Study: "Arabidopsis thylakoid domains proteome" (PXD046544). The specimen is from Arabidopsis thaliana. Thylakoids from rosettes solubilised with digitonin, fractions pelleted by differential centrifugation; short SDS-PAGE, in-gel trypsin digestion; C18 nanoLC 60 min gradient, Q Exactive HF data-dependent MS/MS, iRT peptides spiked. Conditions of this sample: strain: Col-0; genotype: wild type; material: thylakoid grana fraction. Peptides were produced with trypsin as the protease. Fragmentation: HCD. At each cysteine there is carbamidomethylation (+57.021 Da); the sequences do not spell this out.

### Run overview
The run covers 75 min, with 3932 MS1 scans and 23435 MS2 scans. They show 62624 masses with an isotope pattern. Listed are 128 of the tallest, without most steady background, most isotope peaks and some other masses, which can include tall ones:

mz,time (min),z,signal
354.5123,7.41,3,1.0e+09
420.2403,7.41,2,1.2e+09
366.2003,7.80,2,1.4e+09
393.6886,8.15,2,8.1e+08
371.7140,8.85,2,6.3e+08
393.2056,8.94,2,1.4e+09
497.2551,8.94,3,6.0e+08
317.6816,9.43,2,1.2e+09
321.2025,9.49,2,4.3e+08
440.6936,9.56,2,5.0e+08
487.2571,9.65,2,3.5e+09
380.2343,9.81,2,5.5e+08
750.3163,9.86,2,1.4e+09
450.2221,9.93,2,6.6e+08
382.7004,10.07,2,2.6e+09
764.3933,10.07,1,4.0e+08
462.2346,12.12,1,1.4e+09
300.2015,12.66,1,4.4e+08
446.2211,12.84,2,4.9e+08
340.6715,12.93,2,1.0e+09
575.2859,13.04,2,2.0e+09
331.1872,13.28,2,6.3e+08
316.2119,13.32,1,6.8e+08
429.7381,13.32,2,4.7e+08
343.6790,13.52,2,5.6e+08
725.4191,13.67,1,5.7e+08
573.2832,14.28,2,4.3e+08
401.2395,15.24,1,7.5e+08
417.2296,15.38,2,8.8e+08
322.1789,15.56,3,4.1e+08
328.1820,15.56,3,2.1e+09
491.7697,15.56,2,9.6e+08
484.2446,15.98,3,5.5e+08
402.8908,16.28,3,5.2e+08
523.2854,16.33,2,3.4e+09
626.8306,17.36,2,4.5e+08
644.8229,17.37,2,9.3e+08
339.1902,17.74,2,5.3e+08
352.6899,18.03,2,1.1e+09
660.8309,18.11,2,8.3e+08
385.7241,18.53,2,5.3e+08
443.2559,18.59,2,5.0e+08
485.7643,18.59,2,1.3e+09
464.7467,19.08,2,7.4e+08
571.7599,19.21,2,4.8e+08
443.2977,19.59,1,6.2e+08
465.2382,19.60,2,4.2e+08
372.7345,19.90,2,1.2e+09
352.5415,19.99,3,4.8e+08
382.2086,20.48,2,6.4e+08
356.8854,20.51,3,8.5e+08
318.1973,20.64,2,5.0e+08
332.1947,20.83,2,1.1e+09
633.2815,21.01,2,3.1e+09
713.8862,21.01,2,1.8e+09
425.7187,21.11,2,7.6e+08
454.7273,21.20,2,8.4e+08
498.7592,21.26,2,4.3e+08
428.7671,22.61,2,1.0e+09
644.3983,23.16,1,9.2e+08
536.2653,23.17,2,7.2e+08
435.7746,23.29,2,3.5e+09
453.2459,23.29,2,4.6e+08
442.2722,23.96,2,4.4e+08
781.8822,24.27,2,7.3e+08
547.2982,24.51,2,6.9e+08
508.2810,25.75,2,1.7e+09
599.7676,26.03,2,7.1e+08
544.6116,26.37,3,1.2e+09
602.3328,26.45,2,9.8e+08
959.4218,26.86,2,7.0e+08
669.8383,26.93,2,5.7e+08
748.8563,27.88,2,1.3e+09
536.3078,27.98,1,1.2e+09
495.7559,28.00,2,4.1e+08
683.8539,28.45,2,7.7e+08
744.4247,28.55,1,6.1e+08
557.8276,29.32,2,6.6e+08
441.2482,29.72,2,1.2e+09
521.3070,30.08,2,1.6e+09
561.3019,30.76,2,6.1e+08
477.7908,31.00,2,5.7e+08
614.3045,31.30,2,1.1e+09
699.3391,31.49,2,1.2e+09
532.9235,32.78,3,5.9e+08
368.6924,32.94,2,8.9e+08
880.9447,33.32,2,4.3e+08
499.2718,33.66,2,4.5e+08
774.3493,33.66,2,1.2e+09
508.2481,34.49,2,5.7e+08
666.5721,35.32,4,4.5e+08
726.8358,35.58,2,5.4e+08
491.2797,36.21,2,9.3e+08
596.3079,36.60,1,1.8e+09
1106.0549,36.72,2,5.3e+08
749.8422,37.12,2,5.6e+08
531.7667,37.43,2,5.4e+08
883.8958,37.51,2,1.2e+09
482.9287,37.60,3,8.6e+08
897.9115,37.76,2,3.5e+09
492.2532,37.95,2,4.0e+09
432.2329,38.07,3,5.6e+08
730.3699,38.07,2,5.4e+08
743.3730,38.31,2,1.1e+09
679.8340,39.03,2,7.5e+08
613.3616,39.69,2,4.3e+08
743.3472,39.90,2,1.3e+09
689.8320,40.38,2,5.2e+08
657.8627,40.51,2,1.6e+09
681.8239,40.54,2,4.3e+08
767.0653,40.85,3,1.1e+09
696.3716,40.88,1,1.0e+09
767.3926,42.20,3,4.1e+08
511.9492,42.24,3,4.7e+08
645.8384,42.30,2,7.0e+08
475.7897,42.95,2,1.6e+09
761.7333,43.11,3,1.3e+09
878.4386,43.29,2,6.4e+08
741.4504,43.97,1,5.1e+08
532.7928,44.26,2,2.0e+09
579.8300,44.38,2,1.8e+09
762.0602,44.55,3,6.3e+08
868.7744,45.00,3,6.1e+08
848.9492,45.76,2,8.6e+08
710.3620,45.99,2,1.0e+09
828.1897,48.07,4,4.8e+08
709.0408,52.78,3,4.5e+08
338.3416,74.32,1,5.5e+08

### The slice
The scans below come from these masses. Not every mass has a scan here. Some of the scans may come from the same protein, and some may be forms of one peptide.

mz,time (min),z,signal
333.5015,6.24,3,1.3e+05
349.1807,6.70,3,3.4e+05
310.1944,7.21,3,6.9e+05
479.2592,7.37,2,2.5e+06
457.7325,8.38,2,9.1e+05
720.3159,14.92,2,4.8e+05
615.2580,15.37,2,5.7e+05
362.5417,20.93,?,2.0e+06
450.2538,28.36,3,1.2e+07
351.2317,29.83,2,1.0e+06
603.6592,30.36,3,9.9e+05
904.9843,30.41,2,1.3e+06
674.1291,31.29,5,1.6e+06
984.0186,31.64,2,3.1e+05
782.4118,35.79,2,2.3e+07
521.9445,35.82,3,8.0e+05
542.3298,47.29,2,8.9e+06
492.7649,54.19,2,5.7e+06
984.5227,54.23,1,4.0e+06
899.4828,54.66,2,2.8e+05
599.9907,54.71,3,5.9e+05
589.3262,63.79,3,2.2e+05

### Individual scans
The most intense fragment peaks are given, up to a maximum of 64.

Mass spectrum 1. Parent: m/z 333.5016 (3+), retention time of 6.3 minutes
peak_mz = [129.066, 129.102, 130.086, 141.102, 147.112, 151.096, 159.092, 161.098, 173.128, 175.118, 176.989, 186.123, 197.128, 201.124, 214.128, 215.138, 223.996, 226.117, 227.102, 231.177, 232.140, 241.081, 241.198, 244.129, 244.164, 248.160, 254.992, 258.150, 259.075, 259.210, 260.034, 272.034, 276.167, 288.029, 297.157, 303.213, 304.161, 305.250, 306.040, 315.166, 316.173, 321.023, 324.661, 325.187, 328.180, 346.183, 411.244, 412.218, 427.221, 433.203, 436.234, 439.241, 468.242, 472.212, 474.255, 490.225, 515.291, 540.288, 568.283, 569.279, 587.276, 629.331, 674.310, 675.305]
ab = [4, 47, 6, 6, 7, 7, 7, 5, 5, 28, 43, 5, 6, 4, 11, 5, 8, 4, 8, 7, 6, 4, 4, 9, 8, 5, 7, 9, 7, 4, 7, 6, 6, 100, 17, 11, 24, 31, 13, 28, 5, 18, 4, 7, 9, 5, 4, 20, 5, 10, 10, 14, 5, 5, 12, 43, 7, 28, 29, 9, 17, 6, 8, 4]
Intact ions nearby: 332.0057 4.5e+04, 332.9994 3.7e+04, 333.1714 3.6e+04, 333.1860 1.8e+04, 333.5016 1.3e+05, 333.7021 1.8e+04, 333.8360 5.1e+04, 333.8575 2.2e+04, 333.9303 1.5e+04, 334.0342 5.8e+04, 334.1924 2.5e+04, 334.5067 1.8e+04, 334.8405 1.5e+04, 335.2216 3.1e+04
What each peak is: {"y1+": 175.118, "b2-H2O+": 226.117, "b2-NH3+": 227.102, "b2+": 244.129, "b3-H2O+": 297.157, "y2+": 304.161, "b3+": 315.166, "b4+": 412.218, "y3+": 433.203, "y4-H2O+": 472.212, "y4+": 490.225, "y5+": 587.276}
First choice: DKAPPGEER
ID confidence: very high

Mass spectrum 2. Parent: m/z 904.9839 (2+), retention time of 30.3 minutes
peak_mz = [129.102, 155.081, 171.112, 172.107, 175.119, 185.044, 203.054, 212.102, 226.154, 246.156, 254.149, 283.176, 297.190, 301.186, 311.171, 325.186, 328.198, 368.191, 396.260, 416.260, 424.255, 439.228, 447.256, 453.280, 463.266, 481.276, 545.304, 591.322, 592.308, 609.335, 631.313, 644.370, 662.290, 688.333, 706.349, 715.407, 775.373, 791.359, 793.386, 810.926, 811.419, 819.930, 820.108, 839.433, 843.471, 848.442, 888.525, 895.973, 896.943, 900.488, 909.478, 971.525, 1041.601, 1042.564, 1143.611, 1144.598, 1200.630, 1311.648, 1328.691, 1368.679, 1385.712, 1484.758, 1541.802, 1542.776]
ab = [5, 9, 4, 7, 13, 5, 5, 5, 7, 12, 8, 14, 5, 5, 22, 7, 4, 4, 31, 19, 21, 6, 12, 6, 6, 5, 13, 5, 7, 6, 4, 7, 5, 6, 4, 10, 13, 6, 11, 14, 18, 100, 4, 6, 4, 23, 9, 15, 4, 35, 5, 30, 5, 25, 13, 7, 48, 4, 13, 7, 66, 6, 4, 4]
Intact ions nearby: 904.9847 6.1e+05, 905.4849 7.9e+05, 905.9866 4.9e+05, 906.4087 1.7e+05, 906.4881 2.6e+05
What each peak is: {"int GP": 155.081, "b2+": 171.112, "y1+": 175.119, "int GPG": 212.102, "y2+": 246.156, "int PGV": 254.149, "a4+": 297.190, "int GPGV": 311.171, "b4+": 325.186, "a5+": 396.260, "y4+": 416.260, "b5+": 424.255, "int PGVGQ": 439.228, "a6+": 453.280, "b6-H2O+": 463.266, "b6+": 481.276, "y5+": 545.304, "b7-H2O+": 591.322, "b7-NH3+": 592.308, "b7+": 609.335, "y6+": 644.370, "y7+": 715.407, "y18-H2O++": 810.926, "y18-NH3++": 811.419, "y18++": 819.930, "y19-H2O++": 839.433, "y8+": 843.471, "y19++": 848.442, "prec-H2O++": 895.973, "y9+": 900.488, "b11+": 909.478, "y10+": 971.525, "y11+": 1042.564, "y12+": 1143.611, "y13+": 1200.630, "y14+": 1328.691, "y15-NH3+": 1368.679, "y15+": 1385.712, "y17+": 1541.802}
First choice: IGPGVGQGTAAGQAVEGIAR
ID confidence: very high

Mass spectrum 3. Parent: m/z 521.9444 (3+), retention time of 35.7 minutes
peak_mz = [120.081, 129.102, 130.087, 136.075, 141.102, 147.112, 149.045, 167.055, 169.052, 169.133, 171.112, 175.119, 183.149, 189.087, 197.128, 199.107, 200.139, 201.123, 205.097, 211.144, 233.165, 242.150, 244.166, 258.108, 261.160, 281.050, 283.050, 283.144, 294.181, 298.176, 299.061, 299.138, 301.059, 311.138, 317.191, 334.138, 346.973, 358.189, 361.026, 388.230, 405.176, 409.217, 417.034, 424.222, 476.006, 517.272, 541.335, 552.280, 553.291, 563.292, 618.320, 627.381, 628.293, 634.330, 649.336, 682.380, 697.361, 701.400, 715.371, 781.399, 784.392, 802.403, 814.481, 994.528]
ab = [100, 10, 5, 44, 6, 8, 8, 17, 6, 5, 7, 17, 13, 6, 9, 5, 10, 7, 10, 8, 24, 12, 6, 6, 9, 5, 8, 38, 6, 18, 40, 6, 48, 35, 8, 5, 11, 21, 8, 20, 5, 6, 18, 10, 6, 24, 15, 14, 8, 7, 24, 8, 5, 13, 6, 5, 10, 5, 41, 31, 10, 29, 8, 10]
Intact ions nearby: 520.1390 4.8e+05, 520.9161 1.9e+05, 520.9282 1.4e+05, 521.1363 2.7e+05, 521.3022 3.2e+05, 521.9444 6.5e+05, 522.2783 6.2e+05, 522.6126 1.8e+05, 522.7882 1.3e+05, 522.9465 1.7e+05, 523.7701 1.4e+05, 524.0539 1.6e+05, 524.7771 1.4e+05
What each peak is: {"imm F": 120.081, "imm Y": 136.075, "int PT-CO": 171.112, "y1+": 175.119, "int PL-CO": 183.149, "int PT": 199.107, "int LS": 201.123, "int PL": 211.144, "int IQ": 242.150, "a2+": 283.144, "int PLS": 298.176, "b2+": 311.138, "y3+": 317.191, "y7++": 358.189, "y4+": 388.230, "b3+": 424.222, "y5+": 517.272, "b4+": 552.280, "y6+": 618.320, "b5+": 649.336, "y7-H2O+": 697.361, "y7+": 715.371, "y8-H2O+": 784.392, "y8+": 802.403, "y10-H2O+": 994.528}
First choice: FYIQPLSPTEAAAR
ID confidence: very high

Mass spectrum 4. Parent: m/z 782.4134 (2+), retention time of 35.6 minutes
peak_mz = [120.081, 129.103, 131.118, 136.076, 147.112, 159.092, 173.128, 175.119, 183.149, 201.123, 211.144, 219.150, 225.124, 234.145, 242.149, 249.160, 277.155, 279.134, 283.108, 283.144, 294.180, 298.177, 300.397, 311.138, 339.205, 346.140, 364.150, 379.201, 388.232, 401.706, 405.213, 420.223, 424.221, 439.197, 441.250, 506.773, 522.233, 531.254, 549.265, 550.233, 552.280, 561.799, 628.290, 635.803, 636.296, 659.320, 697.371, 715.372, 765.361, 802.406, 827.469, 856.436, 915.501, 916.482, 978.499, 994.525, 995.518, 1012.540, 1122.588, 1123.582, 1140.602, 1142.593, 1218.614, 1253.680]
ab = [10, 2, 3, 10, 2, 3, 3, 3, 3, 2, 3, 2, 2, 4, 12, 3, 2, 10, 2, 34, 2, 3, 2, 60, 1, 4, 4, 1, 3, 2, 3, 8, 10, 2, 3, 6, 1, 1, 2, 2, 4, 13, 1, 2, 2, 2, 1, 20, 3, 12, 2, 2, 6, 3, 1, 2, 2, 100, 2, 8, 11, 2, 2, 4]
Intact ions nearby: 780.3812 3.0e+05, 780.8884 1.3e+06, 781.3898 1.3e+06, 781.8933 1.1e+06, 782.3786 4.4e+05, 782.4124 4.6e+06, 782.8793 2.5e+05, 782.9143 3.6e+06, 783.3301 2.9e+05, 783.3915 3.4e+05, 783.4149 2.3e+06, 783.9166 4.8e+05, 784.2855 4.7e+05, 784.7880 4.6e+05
The same neutral mass as scan 3, in a different charge state and at about the same time. The peaks in common include that scan's b2+, b3+, b4+, y1+, y4+, y7+ and y8+.
What each peak is: {"imm F": 120.081, "imm Y": 136.076, "int LS-CO": 173.128, "y1+": 175.119, "int PL-CO": 183.149, "int LS": 201.123, "int PL": 211.144, "int IQ": 242.149, "int YI-CO": 249.160, "int YI": 277.155, "a2+": 283.144, "int PLS": 298.177, "b2+": 311.138, "y4+": 388.232, "y8++": 401.706, "int YIQ": 405.213, "b3+": 424.221, "y10++": 506.773, "b4+": 552.280, "y11-H2O++": 561.799, "y7-H2O+": 697.371, "y7+": 715.372, "y8+": 802.406, "y9+": 915.501, "y10-H2O+": 994.525, "y10-NH3+": 995.518, "y10+": 1012.540, "y11-H2O+": 1122.588, "y11-NH3+": 1123.582, "y11+": 1140.602, "y12+": 1253.680}
First choice: FYIQPLSPTEAAAR
ID confidence: very high

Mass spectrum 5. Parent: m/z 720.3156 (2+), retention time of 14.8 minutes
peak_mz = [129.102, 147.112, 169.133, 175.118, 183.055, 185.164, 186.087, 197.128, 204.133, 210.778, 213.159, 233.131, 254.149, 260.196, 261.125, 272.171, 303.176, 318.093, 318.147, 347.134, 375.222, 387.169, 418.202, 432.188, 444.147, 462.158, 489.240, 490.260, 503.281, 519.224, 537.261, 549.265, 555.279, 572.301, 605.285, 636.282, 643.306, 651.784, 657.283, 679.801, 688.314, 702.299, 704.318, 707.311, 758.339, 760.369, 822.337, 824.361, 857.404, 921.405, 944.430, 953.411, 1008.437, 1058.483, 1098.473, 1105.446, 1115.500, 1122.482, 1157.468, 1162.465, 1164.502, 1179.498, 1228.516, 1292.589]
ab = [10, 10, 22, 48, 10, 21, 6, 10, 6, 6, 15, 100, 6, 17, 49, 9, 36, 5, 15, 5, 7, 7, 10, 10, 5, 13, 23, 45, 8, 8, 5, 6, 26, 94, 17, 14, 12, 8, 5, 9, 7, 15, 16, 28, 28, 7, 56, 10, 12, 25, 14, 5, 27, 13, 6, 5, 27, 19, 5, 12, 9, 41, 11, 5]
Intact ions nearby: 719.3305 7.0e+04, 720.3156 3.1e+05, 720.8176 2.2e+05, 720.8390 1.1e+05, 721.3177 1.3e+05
What each peak is: {"y1+": 175.118, "b2-CH4SO+": 197.128, "a2+": 233.131, "b3-CH4SO+": 254.149, "b2+": 261.125, "y3+": 303.176, "b3+": 318.147, "y4+": 418.202, "b4+": 432.188, "y5+": 489.240, "b5+": 519.224, "prec-CH4SO++": 688.314, "y7+": 707.311, "y8-CH4SO+": 758.339, "y8+": 822.337, "y9-CH4SO+": 857.404, "y9+": 921.405, "y10+": 1008.437, "y11-CH4SO+": 1058.483, "y11-NH3+": 1105.446, "y12-CH4SO+": 1115.500, "y11+": 1122.482, "y12-NH3+": 1162.465, "y12+": 1179.498, "y13+": 1292.589}
First choice: M(+15.99)LGNSVDAM(+15.99)ADGAR
ID confidence: very high

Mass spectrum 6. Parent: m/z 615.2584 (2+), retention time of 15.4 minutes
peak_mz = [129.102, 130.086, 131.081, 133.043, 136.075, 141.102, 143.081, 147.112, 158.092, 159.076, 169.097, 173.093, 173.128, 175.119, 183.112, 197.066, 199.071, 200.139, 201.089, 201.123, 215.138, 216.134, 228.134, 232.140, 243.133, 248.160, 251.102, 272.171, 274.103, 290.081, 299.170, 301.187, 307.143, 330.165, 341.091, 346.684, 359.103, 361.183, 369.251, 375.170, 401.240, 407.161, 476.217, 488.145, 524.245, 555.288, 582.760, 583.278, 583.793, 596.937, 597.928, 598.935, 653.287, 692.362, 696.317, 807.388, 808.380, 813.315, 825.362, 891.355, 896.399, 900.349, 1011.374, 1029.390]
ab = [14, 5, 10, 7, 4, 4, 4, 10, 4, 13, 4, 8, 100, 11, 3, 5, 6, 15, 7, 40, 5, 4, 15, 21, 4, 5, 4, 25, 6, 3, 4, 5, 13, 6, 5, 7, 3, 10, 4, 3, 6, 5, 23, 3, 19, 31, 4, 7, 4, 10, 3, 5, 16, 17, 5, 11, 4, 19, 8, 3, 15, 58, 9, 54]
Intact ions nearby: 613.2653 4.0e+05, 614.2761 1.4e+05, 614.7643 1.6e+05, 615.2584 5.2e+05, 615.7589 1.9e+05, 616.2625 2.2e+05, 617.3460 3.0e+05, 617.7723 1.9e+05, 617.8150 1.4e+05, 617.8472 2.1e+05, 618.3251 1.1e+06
What each peak is: {"imm C(cam)": 133.043, "imm Y": 136.075, "y1-NH3+": 158.092, "a2+": 173.128, "y1+": 175.119, "b2-H2O+": 183.112, "b2+": 201.123, "int LE-CO": 215.138, "y2+": 232.140, "int LE": 243.133, "int CE": 290.081, "b3+": 330.165, "y3+": 361.183, "y6++": 407.161, "y4+": 524.245, "y5+": 653.287, "y6+": 813.315, "y7+": 900.349, "y8-H2O+": 1011.374, "y8+": 1029.390}
First choice: SLESCEYEGR
ID confidence: very high

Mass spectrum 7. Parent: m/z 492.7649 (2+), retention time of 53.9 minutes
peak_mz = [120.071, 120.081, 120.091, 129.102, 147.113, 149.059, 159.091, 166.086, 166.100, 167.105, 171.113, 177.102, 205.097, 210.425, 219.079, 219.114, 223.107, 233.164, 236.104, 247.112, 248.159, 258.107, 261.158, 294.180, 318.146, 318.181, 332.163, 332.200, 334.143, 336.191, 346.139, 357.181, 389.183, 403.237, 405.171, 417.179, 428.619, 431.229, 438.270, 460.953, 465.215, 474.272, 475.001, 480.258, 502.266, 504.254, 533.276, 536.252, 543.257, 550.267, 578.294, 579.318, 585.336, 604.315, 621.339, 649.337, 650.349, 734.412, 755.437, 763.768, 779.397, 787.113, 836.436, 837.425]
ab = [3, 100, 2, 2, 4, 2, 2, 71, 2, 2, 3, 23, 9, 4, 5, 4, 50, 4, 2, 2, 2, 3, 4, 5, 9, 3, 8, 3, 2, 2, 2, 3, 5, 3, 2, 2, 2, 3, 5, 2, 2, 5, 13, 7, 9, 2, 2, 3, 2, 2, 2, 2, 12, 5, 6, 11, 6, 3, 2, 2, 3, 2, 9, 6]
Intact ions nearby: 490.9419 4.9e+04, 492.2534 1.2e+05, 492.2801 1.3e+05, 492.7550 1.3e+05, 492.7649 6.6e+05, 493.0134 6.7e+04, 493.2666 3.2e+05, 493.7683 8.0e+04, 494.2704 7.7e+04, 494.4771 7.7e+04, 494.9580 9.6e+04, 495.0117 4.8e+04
What each peak is: {"imm F": 120.081, "y1+": 166.086, "int VA": 171.113, "y2-H2O+": 205.097, "int AM(+15.99)": 219.079, "int AF": 219.114, "y2+": 223.107, "int FL-CO": 233.164, "int M(+15.99)V": 247.112, "int FL": 261.158, "int AM(+15.99)V": 318.146, "y3-H2O+": 318.181, "b3+": 332.163, "y3+": 336.191, "int AM(+15.99)VA": 389.183, "a4+": 403.237, "b4+": 431.229, "b5-CH4SO+": 438.270, "int M(+15.99)VAF": 465.215, "a5+": 474.272, "b5+": 502.266, "b6-CH4SO+": 585.336, "a6+": 621.339, "b6+": 649.337}
First choice: LAM(+15.99)VAFLGF
ID confidence: very high

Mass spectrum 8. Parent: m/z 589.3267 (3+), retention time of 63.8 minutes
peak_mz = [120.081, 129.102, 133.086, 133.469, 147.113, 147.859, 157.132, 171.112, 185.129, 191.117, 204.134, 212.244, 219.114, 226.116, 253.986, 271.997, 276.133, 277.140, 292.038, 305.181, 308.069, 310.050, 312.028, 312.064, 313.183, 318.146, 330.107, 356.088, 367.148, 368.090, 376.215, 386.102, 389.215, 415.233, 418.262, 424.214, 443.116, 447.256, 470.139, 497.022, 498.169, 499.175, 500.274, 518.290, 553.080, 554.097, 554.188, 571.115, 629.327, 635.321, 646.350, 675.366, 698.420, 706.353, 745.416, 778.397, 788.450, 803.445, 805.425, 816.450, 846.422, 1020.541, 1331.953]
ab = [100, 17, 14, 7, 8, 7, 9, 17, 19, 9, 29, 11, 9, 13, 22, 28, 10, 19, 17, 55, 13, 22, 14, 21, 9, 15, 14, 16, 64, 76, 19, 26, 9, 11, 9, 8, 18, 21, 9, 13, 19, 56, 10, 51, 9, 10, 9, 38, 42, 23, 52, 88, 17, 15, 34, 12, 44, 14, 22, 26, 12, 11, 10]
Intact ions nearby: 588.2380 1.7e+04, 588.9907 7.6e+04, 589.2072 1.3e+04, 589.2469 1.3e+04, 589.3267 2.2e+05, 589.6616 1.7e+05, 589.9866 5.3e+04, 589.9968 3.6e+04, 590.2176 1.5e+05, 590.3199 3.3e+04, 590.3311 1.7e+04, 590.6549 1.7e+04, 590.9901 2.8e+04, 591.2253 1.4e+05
What each peak is: {"imm F": 120.081, "y1-H2O+": 129.102, "y1+": 147.113, "a2+": 157.132, "b2+": 185.129, "y2+": 204.134, "int GFA": 276.133, "y3+": 305.181, "y4+": 376.215, "int AFLG": 389.215, "b4+": 415.233, "y5+": 447.256, "y6-H2O+": 500.274, "y6+": 518.290, "y7-NH3+": 629.327, "y7+": 646.350, "y8+": 745.416, "b8+": 803.445, "y9+": 816.450, "y11+": 1020.541}
First choice: LAMVAFLGFAVQAAATGK
ID confidence: very high

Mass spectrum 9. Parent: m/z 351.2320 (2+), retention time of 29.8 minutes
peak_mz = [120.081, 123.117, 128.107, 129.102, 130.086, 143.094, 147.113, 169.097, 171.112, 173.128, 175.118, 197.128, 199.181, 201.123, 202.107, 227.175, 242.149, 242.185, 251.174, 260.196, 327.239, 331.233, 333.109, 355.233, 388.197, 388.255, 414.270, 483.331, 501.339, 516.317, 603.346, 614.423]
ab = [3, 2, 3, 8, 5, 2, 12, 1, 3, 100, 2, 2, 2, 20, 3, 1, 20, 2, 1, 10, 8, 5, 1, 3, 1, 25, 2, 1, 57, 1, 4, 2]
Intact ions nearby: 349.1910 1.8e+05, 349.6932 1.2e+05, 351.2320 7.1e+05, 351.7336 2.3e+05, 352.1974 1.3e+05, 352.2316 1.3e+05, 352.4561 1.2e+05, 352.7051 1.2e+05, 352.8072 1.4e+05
What each peak is: {"y1-H2O+": 129.102, "y1-NH3+": 130.086, "y1+": 147.113, "int LG": 171.112, "a2+": 173.128, "int LL-CO": 199.181, "b2+": 201.123, "int LL": 227.175, "int LGA": 242.149, "y2-H2O+": 242.185, "y5++": 251.174, "y2+": 260.196, "y3+": 331.233, "int LLGA": 355.233, "y4+": 388.255, "y5+": 501.339, "y6+": 614.423}
First choice: SLLGALK
ID confidence: very low
Other contenders: SLLGAIK, very low; SILGALK, very low; SILGAIK, very low

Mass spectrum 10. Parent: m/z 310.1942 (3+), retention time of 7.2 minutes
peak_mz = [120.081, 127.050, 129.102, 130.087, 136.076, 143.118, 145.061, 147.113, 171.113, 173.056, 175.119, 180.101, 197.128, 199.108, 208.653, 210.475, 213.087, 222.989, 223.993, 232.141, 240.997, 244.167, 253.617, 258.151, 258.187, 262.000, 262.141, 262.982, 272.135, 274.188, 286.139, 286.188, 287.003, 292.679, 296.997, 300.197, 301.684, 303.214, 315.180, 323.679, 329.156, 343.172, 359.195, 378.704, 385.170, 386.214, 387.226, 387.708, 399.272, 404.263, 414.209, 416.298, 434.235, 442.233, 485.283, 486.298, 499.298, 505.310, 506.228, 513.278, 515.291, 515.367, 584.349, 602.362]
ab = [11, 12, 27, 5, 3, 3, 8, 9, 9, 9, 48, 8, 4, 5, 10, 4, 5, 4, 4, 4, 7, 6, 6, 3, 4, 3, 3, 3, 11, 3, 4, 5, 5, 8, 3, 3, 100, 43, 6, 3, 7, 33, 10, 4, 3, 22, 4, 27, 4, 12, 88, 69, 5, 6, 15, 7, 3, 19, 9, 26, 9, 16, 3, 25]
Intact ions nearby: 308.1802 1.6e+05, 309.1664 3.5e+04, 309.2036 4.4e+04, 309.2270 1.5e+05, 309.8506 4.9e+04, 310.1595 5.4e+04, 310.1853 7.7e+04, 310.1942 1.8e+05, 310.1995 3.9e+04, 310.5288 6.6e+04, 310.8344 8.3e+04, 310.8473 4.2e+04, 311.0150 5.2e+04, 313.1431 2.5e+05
What each peak is: {"int AV-CO": 143.118, "int AV": 171.113, "y1+": 175.119, "y3++": 208.653, "y4++": 258.187, "b2+": 272.135, "y2-NH3+": 286.188, "y2+": 303.214, "a3+": 315.180, "b3+": 343.172, "a4+": 386.214, "y3-NH3+": 399.272, "b4+": 414.209, "y3+": 416.298, "a5+": 485.283, "b5+": 513.278, "y4+": 515.367}
First choice: RDAAVLKR
ID confidence: very high

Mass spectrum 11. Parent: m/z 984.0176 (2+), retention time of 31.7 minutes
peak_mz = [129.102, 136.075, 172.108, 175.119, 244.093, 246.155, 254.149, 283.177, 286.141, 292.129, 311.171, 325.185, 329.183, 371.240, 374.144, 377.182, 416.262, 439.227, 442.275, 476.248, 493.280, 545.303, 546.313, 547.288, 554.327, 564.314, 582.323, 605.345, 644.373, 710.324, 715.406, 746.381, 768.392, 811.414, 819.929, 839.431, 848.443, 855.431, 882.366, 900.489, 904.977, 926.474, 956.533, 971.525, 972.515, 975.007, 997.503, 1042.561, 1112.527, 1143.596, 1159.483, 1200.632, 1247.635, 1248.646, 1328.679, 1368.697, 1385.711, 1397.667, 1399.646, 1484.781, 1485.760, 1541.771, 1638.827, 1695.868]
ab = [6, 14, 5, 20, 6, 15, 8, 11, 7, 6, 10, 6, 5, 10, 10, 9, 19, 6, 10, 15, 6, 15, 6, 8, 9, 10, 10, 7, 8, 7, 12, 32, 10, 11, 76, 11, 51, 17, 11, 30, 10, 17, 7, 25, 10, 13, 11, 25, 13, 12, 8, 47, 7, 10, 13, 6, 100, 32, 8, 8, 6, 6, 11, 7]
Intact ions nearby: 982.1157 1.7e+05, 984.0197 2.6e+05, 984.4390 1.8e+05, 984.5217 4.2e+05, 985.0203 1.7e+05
Compared with scan 2, this peptide measures about 158.07 Da heavier. Recurring here: that scan's y10+, y11+, y12+, y13+, y14+, y15+, y18++ and y19++. Shifted by that mass: scan 2's b2+ to 329.183 (b4+ here), b5+ to 582.323 (b7+ here).
What each peak is: {"y1+": 175.119, "y2+": 246.155, "b3-H2O+": 254.149, "int VEG": 286.141, "b4-H2O+": 311.171, "int IGPG": 325.185, "b4+": 329.183, "y4+": 416.262, "int PGVGQ": 439.227, "y5+": 545.303, "a7+": 554.327, "b7-H2O+": 564.314, "b7+": 582.323, "y6+": 644.373, "y7+": 715.406, "y18-NH3++": 811.414, "y18++": 819.929, "y19-H2O++": 839.431, "y19++": 848.443, "y9+": 900.489, "y20++": 904.977, "y10+": 971.525, "prec-H2O++": 975.007, "y11+": 1042.561, "y12+": 1143.596, "y13+": 1200.632, "y14+": 1328.679, "y15-NH3+": 1368.697, "y15+": 1385.711, "y16+": 1484.781, "y19+": 1695.868}
First choice: ASIGPGVGQGTAAGQAVEGIAR
ID confidence: very high

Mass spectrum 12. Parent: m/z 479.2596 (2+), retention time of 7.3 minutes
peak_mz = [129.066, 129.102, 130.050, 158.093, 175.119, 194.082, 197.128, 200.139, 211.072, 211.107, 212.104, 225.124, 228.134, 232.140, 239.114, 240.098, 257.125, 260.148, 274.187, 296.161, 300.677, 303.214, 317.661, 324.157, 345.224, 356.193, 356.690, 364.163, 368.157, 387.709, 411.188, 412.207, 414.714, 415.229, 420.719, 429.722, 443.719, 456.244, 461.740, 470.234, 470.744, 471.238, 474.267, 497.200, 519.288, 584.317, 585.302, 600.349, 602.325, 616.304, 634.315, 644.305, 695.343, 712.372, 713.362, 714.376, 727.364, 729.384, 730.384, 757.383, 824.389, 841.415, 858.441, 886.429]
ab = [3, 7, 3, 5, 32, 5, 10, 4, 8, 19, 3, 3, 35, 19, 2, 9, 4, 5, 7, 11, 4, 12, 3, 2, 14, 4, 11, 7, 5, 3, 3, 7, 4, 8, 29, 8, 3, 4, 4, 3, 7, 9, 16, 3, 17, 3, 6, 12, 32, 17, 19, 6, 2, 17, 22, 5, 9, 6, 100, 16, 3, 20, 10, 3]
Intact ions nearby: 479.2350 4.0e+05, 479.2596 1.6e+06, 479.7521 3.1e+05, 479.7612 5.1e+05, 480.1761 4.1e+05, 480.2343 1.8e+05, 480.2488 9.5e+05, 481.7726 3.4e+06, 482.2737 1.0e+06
What each peak is: {"y1-NH3+": 158.093, "y1+": 175.119, "a2+": 200.139, "b2-NH3+": 211.107, "b2+": 228.134, "int QQ": 257.125, "y2+": 274.187, "y3+": 345.224, "b3+": 356.193, "y6-H2O++": 356.690, "y7-H2O++": 420.719, "y7++": 429.722, "prec-NH3++": 470.744, "y4+": 474.267, "y5-H2O+": 584.317, "y5-NH3+": 585.302, "y5+": 602.325, "y6-H2O+": 712.372, "y6-NH3+": 713.362, "y6+": 730.384, "y7-NH3+": 841.415, "y7+": 858.441}
First choice: VQQQEAVR
ID confidence: very high

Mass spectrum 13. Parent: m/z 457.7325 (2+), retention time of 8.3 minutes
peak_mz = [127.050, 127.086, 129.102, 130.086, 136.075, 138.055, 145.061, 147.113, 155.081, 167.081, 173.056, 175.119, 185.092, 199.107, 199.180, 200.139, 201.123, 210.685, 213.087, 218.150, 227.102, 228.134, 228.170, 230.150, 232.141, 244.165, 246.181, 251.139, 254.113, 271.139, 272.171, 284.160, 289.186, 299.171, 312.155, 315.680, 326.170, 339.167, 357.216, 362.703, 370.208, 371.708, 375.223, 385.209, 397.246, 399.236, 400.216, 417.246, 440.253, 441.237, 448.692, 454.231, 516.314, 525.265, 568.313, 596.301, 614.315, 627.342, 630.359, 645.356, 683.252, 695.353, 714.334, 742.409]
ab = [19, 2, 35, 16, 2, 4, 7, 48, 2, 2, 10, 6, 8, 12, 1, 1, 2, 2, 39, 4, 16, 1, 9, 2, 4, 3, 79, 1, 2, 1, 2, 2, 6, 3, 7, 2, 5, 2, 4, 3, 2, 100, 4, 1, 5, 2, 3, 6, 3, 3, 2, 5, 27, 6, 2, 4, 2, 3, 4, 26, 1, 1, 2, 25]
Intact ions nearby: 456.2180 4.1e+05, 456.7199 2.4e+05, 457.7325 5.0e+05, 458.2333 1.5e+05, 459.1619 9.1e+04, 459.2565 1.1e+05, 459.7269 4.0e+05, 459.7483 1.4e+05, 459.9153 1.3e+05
What each peak is: {"y1-H2O+": 129.102, "y1-NH3+": 130.086, "a2+": 145.061, "y1+": 147.113, "b2+": 173.056, "int DP-CO": 185.092, "int PE-CO": 199.107, "y2-H2O+": 200.139, "y2-NH3+": 201.123, "int DP": 213.087, "y2+": 218.150, "int PE": 227.102, "int VQ": 228.134, "int QAA": 271.139, "y3+": 289.186, "int VQA": 299.171, "int PEV": 326.170, "y7-H2O++": 362.703, "int VQAA": 370.208, "y7++": 371.708, "y4-H2O+": 399.236, "y4-NH3+": 400.216, "y4+": 417.246, "int PEVQ": 454.231, "y5+": 516.314, "int PEVQA": 525.265, "int PEVQAA": 596.301, "y6-H2O+": 627.342, "y6+": 645.356, "y7+": 742.409}
First choice: GDPEVQAAK
ID confidence: very high

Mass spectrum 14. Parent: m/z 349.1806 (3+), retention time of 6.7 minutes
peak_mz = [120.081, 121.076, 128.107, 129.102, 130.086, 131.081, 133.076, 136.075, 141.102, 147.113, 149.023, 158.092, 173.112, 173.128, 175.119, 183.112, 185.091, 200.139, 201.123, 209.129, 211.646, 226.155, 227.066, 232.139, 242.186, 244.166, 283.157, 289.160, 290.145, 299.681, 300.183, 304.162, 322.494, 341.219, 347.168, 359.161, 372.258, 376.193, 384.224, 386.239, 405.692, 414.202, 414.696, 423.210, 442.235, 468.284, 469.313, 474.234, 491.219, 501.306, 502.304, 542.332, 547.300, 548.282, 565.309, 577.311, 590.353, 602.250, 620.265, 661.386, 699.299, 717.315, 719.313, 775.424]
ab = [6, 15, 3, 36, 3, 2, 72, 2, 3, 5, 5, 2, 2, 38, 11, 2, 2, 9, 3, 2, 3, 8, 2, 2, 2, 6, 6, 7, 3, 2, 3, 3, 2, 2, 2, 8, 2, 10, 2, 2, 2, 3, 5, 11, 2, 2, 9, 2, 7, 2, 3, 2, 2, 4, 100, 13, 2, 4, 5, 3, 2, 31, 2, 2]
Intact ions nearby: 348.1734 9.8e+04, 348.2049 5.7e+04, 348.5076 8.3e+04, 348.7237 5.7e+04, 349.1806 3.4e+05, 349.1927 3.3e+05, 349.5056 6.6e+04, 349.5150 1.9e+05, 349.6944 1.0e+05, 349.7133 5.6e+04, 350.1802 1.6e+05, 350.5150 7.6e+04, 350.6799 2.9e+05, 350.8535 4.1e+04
What each peak is: no ion series assigned
First choice: none found

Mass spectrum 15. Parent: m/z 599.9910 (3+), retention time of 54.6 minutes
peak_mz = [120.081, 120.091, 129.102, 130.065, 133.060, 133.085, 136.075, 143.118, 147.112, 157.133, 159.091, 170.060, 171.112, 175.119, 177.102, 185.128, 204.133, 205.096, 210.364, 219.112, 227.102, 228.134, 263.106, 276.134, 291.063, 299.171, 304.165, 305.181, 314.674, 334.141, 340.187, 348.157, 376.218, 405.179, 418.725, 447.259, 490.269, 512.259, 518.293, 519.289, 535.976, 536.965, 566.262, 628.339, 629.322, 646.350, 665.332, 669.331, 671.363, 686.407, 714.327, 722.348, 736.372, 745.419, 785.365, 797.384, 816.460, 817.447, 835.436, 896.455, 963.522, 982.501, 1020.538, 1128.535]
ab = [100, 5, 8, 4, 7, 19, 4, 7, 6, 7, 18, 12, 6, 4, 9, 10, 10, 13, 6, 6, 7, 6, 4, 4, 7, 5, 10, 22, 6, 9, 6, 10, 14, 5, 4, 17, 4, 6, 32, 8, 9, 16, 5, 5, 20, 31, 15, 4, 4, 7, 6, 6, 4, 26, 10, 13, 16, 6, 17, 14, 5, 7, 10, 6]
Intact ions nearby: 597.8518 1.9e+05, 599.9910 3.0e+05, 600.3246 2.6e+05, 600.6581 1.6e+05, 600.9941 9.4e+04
Relative to scan 8, the neutral mass is about 31.99 Da heavier. The peaks in common include that scan's y3+, y4+, y5+, y6+, y7+, y8+, y9+ and y11+. Moved by the same mass: that scan's b8+ to 835.436.
What each peak is: {"imm F": 120.081, "y1-H2O+": 129.102, "int VA-CO": 143.118, "y1+": 147.112, "a2+": 157.133, "int VA": 171.112, "int GF-CO": 177.102, "b2+": 185.128, "y2+": 204.133, "int GF": 205.096, "int AF": 219.112, "int VQ": 228.134, "int M(+31.99)V": 263.106, "int GFA": 276.134, "int AVQ": 299.171, "y3+": 305.181, "y7-H2O++": 314.674, "int AM(+31.99)V": 334.141, "b3+": 348.157, "y4+": 376.218, "int AM(+31.99)VA": 405.179, "y5+": 447.259, "y6+": 518.293, "y7-H2O+": 628.339, "y7-NH3+": 629.322, "y7+": 646.350, "b6+": 665.332, "y8+": 745.419, "y9+": 816.460, "b8+": 835.436, "y10+": 963.522, "b9+": 982.501, "y11+": 1020.538}
First choice: LAM(+31.99)VAFLGFAVQAAATGK
ID confidence: high

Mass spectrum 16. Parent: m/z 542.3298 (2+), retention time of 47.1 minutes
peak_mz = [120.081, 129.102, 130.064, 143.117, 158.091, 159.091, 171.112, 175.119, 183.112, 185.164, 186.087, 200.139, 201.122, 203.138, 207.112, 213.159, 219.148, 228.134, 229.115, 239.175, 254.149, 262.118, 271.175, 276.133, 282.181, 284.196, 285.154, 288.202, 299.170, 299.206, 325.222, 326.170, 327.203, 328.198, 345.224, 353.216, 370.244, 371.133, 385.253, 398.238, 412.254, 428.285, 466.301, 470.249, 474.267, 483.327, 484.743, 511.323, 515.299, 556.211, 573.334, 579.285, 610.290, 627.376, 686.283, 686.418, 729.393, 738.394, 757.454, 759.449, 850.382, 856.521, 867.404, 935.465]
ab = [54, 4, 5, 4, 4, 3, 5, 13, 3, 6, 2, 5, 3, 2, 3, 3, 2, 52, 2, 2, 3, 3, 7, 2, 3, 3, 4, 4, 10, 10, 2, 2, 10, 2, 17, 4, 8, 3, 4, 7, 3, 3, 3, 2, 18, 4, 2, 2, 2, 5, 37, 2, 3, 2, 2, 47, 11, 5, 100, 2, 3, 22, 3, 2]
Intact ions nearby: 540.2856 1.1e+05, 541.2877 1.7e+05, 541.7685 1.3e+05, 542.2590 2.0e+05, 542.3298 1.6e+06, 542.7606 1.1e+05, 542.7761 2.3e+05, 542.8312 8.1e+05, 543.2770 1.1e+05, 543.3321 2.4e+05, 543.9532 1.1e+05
What each peak is: {"int GL-CO": 143.117, "y1-NH3+": 158.091, "int GL": 171.112, "y1+": 175.119, "int LV-CO": 185.164, "a3+": 200.139, "int LV": 213.159, "b3+": 228.134, "y2-NH3+": 271.175, "int LVA": 284.196, "y2+": 288.202, "a4+": 299.206, "b4+": 327.203, "y3-NH3+": 328.198, "y3+": 345.224, "a5+": 370.244, "b5+": 398.238, "y4+": 474.267, "a6+": 483.327, "b6+": 511.323, "y5+": 573.334, "y6+": 686.418, "y7+": 757.454, "y8+": 856.521}
First choice: GGLVALVEGLR
ID confidence: very high

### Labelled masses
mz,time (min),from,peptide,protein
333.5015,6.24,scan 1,DKAPPGEER,Uncharacterized protein At2g36145 (Q67XT7)
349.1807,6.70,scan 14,unassigned,-
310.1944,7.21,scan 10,RDAAVLKR,rps2
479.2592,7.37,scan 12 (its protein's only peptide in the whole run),VQQQEAVR,Beta-carotene isomerase D27-like C-terminal domain-containing protein (A0A5S9WS17) (rests on one peptide)
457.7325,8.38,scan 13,GDPEVQAAK,CGL160
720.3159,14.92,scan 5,M(+15.99)LGNSVDAM(+15.99)ADGAR,CGL160
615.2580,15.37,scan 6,SLESCEYEGR,hypothetical protein (A0A654FMW9)
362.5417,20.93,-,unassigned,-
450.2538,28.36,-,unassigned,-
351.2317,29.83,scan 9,SLLGALK (I or L uncertain),Uncharacterized protein At2g36145 (Q67XT7)
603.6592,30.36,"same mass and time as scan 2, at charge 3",IGPGVGQGTAAGQAVEGIAR,rps2
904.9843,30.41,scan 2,IGPGVGQGTAAGQAVEGIAR,rps2
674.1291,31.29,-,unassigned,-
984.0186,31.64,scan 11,ASIGPGVGQGTAAGQAVEGIAR,rps2
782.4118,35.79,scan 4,FYIQPLSPTEAAAR,PSBQ2
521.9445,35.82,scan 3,FYIQPLSPTEAAAR,PSBQ2
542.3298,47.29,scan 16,GGLVALVEGLR,RPS1
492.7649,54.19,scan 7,LAM(+15.99)VAFLGF,LHCB4.1
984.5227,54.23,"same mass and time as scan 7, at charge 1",LAM(+15.99)VAFLGF,LHCB4.1
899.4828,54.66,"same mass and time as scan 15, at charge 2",LAM(+31.99)VAFLGFAVQAAATGK,LHCB4.1
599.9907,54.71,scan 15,LAM(+31.99)VAFLGFAVQAAATGK,LHCB4.1
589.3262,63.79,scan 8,LAMVAFLGFAVQAAATGK,LHCB4.1

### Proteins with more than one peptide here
- Scans 1 and 9: 2 peptides of Uncharacterized protein At2g36145 (At2g36145, Q67XT7). These scans cover residues 162-170 and 174-180 of its 189 residues.
- Scans 2, 10 and 11: 3 peptides of Small ribosomal subunit protein uS2c (rps2, A0A7G2FND8). These scans cover residues 136-143 and 278-299 of its 319 residues.
- Scans 5 and 13: 2 peptides of Protein CONSERVED ONLY IN THE GREEN LINEAGE 160, chloroplastic (CGL160, O82279). These scans cover residues 196-204 and 256-269 of its 350 residues.
- Scans 7, 8 and 15: 2 peptides of Chlorophyll a-b binding protein CP29.1, chloroplastic (LHCB4.1, Q07473). These scans cover residues 248-265 of its 290 residues.